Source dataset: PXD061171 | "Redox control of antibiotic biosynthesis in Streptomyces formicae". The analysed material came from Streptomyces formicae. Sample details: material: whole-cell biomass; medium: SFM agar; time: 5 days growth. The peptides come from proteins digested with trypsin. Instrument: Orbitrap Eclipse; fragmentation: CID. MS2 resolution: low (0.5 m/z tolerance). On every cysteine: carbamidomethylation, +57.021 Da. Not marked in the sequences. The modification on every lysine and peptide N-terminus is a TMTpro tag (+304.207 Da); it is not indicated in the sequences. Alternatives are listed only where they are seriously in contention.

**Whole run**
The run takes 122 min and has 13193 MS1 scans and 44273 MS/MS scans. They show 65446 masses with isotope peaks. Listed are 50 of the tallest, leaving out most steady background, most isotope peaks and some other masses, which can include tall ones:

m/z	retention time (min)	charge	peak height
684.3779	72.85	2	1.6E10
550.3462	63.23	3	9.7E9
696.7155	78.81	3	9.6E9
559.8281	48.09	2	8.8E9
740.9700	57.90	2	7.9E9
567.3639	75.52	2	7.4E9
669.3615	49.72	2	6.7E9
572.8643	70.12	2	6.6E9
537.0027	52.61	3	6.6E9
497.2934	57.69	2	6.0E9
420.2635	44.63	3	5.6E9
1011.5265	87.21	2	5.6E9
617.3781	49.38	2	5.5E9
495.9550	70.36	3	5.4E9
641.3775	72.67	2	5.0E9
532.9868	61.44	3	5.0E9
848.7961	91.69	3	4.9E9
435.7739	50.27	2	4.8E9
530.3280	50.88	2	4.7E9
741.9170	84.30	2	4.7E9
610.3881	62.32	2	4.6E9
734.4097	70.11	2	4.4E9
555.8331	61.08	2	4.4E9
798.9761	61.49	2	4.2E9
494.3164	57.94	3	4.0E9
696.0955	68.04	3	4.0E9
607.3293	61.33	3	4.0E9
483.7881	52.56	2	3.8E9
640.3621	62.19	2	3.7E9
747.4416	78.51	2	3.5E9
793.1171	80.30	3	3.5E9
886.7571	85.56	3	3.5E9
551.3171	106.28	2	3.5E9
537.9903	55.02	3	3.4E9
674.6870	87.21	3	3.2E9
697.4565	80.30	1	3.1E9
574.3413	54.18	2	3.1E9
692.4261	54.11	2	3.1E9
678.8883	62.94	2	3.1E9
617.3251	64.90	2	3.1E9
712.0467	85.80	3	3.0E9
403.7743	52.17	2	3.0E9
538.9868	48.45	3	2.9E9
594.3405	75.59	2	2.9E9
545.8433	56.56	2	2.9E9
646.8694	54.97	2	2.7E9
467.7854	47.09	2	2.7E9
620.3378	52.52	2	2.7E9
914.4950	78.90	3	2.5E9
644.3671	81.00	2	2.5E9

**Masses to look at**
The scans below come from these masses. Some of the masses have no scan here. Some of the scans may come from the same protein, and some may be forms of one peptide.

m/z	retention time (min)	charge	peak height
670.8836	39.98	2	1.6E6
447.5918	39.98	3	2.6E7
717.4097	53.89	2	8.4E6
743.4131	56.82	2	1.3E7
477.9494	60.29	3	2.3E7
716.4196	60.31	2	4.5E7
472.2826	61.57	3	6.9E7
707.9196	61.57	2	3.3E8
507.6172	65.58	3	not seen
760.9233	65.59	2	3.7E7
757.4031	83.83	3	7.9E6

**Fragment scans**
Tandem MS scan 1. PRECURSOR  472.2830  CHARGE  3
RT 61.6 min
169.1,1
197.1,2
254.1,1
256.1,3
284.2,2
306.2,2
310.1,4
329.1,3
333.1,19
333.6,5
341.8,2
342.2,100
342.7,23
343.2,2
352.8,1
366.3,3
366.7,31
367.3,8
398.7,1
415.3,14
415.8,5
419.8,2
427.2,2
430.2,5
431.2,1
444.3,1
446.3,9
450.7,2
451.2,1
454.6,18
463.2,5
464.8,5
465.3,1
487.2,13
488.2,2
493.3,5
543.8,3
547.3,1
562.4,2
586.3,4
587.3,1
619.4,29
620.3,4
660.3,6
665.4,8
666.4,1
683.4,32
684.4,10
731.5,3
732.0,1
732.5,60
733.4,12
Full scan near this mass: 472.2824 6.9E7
Possible peptides:
#1 SAVGLPVGTPGR, high
Peak identities: 329.1: y3, 430.2: y4, 487.2: y5, 586.3: y6, 683.4: y7, 342.2: y7++, 463.2: b2, 619.4: b4, 732.5: b5, 366.7: b5++, 415.3: b6++, 464.8: b7++, 493.3: b8++, 543.8: b9++, 333.1: y7-H2O++, 431.2: y4 13C, 488.2: y5 13C, 587.3: y6 13C, 620.3: b4 13C, 684.4: y7 13C, 733.4: b5 13C

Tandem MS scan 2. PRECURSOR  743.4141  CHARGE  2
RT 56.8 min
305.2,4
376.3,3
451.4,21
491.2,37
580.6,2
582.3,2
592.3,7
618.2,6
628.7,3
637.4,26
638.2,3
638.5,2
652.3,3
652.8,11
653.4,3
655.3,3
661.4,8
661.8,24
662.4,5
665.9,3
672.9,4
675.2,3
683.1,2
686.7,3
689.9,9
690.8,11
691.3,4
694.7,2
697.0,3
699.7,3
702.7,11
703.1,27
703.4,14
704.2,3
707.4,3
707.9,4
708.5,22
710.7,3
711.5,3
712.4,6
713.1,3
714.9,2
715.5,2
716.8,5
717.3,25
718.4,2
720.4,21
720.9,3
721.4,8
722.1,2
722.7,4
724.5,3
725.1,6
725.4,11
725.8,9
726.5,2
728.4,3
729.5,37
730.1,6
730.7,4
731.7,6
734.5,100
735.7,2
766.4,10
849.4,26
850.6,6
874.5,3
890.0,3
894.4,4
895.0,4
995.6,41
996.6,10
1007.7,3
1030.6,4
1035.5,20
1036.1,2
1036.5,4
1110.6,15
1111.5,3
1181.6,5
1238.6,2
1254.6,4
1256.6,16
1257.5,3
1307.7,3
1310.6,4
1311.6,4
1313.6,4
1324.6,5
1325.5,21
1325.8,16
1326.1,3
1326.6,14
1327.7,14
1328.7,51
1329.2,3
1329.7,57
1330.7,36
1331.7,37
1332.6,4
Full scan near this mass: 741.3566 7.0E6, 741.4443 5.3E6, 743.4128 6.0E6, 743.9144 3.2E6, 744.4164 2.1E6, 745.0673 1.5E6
Possible peptides:
#1 ADTQEWK, high
Peak identities: 451.4: y1, 637.4: y2, 766.4: y3, 894.4: y4, 995.6: y5, 1110.6: y6, 376.3: b1, 491.2: b2, 592.3: b3, 720.4: b4, 849.4: b5, 1035.5: b6, 703.4: b4-NH3, 734.5: precursor-H2O++, 638.2: y2 13C, 850.6: b5 13C, 996.6: y5 13C, 1111.5: y6 13C

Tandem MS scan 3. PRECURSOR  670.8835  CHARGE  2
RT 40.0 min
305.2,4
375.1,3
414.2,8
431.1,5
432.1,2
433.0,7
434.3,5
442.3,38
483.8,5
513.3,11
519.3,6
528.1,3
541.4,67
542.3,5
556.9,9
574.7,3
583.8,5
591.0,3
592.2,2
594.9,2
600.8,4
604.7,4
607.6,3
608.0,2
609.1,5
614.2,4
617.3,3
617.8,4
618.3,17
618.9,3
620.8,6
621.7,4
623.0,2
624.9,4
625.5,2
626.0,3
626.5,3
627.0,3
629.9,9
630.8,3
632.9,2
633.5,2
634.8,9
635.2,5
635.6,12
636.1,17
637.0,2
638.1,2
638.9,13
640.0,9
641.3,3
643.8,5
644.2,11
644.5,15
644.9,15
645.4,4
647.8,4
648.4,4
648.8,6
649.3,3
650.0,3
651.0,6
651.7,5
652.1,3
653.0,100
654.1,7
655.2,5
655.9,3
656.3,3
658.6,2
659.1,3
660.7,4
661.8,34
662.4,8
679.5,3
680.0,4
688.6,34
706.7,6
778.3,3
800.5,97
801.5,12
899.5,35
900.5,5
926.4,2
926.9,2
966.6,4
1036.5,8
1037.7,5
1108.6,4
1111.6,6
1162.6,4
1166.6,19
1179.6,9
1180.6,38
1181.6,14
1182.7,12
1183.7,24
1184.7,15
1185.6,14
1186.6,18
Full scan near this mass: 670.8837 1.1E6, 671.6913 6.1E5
Possible peptides:
#1 HVPGTAVAER, high
Peak identities: 375.1: y3, 800.5: y8, 899.5: y9, 442.3: b1, 541.4: b2, 966.6: b7, 1037.7: b8, 1166.6: b9, 414.2: a1, 513.3: a2, 661.8: precursor-H2O++, 542.3: b2 13C, 801.5: y8 13C, 900.5: y9 13C

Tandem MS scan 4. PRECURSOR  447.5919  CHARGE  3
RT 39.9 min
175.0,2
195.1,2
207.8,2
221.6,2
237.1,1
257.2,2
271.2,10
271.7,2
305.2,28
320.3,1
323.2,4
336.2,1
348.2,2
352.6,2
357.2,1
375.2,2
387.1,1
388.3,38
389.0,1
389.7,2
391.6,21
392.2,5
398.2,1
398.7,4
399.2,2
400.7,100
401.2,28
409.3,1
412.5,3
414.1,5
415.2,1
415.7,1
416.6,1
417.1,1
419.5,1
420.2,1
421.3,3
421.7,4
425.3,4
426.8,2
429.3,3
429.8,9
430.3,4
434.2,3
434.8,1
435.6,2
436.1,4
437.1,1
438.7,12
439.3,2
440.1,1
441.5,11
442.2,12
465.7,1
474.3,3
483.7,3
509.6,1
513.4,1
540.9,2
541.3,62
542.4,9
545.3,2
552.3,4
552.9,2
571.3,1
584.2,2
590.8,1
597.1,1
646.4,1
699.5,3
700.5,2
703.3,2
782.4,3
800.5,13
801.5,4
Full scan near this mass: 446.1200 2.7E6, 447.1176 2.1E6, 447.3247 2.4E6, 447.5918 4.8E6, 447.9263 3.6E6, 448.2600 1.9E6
The same neutral mass as scan 3, at another charge and at about the same time. Shared peaks include that scan's b1, b2, y3 and y8.
Possible peptides:
#1 HVPGTAVAER, high
Peak identities: 375.2: y3, 474.3: y4, 545.3: y5, 703.3: y7, 800.5: y8, 400.7: y8++, 442.2: b1, 541.3: b2, 271.2: b2++, 348.2: b4++, 398.7: b5++, 434.2: b6++, 483.7: b7++, 782.4: y8-H2O, 391.6: y8-H2O++, 542.4: b2 13C, 801.5: y8 13C

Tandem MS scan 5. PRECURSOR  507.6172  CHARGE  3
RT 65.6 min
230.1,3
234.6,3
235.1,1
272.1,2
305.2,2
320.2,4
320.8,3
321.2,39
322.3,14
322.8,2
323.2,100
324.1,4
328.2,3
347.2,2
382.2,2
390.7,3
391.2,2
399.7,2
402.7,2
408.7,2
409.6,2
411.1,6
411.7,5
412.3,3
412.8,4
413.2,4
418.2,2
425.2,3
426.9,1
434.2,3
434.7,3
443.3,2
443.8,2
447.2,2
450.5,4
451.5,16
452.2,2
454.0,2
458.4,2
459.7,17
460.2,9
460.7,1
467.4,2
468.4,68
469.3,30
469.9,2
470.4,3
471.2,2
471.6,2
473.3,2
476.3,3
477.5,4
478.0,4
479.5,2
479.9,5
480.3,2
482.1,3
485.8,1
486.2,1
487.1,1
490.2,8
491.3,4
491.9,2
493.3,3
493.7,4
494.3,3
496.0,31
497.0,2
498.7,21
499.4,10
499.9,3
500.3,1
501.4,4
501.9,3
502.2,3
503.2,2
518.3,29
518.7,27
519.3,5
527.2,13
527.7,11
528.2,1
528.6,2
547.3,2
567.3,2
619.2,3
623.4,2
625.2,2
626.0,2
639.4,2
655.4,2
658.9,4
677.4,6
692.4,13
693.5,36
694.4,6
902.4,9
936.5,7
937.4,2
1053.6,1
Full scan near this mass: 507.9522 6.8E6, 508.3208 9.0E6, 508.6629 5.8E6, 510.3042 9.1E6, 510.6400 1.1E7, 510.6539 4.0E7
Possible peptides:
#1 TTWSSSVPVPR, fairly high
Peak identities: 468.4: y4, 693.5: b3, 527.2: b7++, 498.7: y9-H2O++, 518.3: b7-H2O++, 694.4: b3 13C

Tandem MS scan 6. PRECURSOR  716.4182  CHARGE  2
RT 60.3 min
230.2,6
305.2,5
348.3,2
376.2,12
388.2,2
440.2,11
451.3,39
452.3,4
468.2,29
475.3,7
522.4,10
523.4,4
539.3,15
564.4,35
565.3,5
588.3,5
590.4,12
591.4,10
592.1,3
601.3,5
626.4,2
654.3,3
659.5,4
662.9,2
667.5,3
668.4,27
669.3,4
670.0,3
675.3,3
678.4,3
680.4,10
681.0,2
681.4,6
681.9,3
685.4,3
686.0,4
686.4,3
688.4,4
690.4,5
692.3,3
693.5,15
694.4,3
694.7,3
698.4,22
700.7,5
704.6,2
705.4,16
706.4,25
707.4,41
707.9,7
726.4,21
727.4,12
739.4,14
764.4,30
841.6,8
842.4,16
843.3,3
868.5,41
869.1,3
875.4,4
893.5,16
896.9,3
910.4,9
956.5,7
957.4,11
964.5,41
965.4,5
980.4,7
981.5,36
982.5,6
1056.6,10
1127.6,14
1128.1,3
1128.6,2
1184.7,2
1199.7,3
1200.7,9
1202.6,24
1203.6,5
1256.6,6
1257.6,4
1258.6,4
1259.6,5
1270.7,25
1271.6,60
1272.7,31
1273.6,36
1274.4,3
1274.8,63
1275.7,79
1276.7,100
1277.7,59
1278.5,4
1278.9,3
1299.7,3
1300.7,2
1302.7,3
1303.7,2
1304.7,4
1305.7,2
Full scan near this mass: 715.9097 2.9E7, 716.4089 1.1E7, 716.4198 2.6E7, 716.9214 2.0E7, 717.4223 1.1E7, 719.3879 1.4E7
Possible peptides:
#1 YAEAELK, high
Peak identities: 451.3: y1, 564.4: y2, 693.5: y3, 764.4: y4, 893.5: y5, 964.5: y6, 468.2: b1, 539.3: b2, 668.4: b3, 739.4: b4, 868.5: b5, 981.5: b6, 675.3: y3-H2O, 440.2: a1, 707.4: precursor-H2O++, 452.3: y1 13C, 565.3: y2 13C, 669.3: b3 13C, 694.4: y3 13C, 965.4: y6 13C, 982.5: b6 13C

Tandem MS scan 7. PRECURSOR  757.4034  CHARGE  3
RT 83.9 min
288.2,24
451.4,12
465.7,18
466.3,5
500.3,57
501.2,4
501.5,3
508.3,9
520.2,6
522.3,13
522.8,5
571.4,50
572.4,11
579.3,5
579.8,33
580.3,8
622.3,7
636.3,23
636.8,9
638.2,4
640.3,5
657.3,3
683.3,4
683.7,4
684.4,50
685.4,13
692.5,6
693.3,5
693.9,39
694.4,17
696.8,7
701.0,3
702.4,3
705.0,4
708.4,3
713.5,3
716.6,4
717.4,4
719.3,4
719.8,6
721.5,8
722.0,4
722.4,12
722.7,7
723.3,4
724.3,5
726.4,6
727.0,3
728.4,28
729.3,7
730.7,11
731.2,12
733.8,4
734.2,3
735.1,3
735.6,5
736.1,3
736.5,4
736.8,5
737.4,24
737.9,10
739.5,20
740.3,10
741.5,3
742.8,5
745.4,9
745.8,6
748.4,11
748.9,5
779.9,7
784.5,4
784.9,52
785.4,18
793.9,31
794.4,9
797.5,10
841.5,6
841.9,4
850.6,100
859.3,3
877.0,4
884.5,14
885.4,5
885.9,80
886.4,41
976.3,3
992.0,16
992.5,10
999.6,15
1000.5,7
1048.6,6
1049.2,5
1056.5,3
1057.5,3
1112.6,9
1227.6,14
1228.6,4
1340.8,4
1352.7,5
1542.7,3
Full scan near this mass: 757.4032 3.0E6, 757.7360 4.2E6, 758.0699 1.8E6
Possible peptides:
#1 SQHASDIDLDSLLAPDIR, high
Peak identities: 288.2: y2, 500.3: y4, 571.4: y5, 684.4: y6, 797.5: y7, 884.5: y8, 999.6: y9, 1112.6: y10, 1227.6: y11, 1340.8: y12, 520.2: b2, 465.7: b6++, 522.3: b7++, 579.8: b8++, 636.3: b9++, 693.9: b10++, 737.4: b11++, 793.9: b12++, 850.6: b13++, 885.9: b14++, 992.0: b16++, 1048.6: b17++, 784.9: b12-H2O++, 501.2: y4 13C, 572.4: y5 13C, 685.4: y6 13C, 885.4: y8 13C, 1000.5: y9 13C, 1228.6: y11 13C

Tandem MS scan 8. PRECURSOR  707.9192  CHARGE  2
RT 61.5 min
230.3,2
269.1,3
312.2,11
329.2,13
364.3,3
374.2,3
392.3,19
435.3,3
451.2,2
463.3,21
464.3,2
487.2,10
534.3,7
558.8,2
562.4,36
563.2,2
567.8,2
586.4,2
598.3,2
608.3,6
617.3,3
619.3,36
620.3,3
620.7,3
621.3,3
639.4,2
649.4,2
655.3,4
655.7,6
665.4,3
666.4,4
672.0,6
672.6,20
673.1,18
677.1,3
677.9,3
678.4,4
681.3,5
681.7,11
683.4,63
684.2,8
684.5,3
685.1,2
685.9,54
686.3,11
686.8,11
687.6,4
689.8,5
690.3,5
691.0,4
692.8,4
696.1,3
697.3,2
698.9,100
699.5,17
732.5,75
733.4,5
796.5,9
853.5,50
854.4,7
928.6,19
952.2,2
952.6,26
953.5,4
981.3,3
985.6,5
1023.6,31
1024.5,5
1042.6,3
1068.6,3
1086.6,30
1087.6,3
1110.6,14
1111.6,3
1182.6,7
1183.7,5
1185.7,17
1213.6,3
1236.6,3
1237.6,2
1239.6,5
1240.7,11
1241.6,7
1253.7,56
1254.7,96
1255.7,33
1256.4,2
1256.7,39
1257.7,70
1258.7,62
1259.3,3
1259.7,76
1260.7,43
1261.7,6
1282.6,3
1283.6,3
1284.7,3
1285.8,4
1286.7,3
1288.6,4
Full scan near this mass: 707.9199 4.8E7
The same neutral mass as scan 1, in a different charge state and at about the same time. The peaks in common include that scan's b2, b4, b5, y3, y5, y6 and y7.
Possible peptides:
#1 SAVGLPVGTPGR, high
Peak identities: 329.2: y3, 487.2: y5, 586.4: y6, 683.4: y7, 796.5: y8, 853.5: y9, 952.6: y10, 1023.6: y11, 392.3: b1, 463.3: b2, 562.4: b3, 619.3: b4, 732.5: b5, 928.6: b7, 985.6: b8, 1086.6: b9, 1183.7: b10, 1240.7: b11, 312.2: y3-NH3, 665.4: y7-H2O, 666.4: y7-NH3, 1068.6: b9-H2O, 364.3: a1, 435.3: a2, 534.3: a3, 698.9: precursor-H2O++, 464.3: b2 13C, 620.3: b4 13C, 684.2: y7 13C, 733.4: b5 13C, 854.4: y9 13C, 953.5: y10 13C, 1024.5: y11 13C, 1087.6: b9 13C, 1241.6: b11 13C

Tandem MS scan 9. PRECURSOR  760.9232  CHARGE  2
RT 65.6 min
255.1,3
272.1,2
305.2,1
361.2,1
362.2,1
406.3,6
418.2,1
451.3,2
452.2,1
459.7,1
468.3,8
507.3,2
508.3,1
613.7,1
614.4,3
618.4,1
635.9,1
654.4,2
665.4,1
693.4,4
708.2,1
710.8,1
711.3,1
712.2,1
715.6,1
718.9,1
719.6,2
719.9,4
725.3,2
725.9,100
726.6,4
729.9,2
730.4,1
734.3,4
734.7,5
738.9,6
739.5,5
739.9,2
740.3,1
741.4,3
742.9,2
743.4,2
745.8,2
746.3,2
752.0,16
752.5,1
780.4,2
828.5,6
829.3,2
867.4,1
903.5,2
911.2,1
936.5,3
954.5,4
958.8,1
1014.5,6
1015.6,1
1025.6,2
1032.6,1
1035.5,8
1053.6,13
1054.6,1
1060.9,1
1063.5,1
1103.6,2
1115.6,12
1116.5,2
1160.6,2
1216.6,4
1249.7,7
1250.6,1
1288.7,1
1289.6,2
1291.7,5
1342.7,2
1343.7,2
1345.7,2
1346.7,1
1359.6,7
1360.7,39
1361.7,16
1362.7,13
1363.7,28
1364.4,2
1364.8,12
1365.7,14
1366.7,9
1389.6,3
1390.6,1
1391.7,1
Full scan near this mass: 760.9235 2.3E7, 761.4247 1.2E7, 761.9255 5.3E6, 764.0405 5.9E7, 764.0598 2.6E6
Possible peptides:
#1 TTWSSSVPVPR, high
Peak identities: 468.3: y4, 654.4: y6, 741.4: y7, 828.5: y8, 1014.5: y9, 1115.6: y10, 406.3: b1, 693.4: b3, 780.4: b4, 954.5: b6, 1053.6: b7, 1249.7: b9, 255.1: y2-NH3, 451.3: y4-NH3, 936.5: b6-H2O, 1035.5: b7-H2O, 752.0: precursor-H2O++, 829.3: y8 13C, 1015.6: y9 13C, 1054.6: b7 13C, 1116.5: y10 13C, 1250.6: b9 13C

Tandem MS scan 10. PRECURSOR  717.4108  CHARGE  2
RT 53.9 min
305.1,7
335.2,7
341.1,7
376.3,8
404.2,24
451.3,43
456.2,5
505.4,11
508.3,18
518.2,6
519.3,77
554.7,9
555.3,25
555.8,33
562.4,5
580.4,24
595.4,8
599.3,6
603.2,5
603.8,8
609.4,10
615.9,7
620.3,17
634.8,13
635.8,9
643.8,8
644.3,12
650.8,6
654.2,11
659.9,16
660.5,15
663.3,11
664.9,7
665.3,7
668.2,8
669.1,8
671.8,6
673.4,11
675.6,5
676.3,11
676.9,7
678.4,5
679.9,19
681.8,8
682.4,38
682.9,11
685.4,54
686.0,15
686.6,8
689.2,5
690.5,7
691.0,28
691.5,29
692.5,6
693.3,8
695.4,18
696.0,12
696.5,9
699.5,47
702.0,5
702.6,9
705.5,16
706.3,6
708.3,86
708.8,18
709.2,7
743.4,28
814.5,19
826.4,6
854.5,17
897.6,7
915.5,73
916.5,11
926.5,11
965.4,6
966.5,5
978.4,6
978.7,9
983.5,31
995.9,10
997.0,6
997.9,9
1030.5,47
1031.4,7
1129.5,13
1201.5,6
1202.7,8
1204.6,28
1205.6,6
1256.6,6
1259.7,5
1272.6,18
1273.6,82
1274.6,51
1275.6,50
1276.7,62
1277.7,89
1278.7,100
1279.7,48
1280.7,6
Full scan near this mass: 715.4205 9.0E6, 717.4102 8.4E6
Possible peptides:
#1 VDTAYEK, high
Peak identities: 451.3: y1, 580.4: y2, 743.4: y3, 814.5: y4, 915.5: y5, 1030.5: y6, 404.2: b1, 519.3: b2, 620.3: b3, 691.5: b4, 854.5: b5, 983.5: b6, 562.4: y2-H2O, 673.4: b4-H2O, 965.4: b6-H2O, 376.3: a1, 826.4: a5, 708.3: precursor-H2O++, 692.5: b4 13C, 916.5: y5 13C, 1031.4: y6 13C

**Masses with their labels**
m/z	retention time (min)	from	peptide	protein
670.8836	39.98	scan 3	HVPGTAVAER	S-adenosyl-L-methionine-dependent methyltransferase (A0A291Q0X5)
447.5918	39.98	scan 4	HVPGTAVAER	S-adenosyl-L-methionine-dependent methyltransferase (A0A291Q0X5)
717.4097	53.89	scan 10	VDTAYEK	metK
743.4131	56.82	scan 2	ADTQEWK	S-adenosyl-L-methionine-dependent methyltransferase (A0A291Q0X5)
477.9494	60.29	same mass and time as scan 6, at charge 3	YAEAELK	Secreted protein (A0A291Q9U0)
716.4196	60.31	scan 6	YAEAELK	Secreted protein (A0A291Q9U0)
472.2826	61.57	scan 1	SAVGLPVGTPGR	Secreted protein (A0A291Q9U0)
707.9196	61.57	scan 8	SAVGLPVGTPGR	Secreted protein (A0A291Q9U0)
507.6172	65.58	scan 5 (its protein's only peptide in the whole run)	TTWSSSVPVPR	Amino acid/metabolite permease in hypothetical Actinobacterial gene cluster, BAT1-like (A0A291QKT5) (rests on one peptide)
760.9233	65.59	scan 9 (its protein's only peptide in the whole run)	TTWSSSVPVPR	Amino acid/metabolite permease in hypothetical Actinobacterial gene cluster, BAT1-like (A0A291QKT5) (rests on one peptide)
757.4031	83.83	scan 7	SQHASDIDLDSLLAPDIR	metK

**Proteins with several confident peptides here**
- Scans 1, 6 and 8: 2 peptides of Secreted protein (KY5_3374c, A0A291Q9U0). These scans cover residues 187-193 and 233-244 of its 349 residues.
- Scans 2, 3 and 4: 2 peptides of S-adenosyl-L-methionine-dependent methyltransferase (KY5_0224, A0A291Q0X5). These scans cover residues 117-123 and 254-263 of its 285 residues.
- Scans 7 and 10: 2 peptides of S-adenosylmethionine synthase (metK, A0A291Q450). These scans cover residues 107-113 and 198-215 of its 402 residues.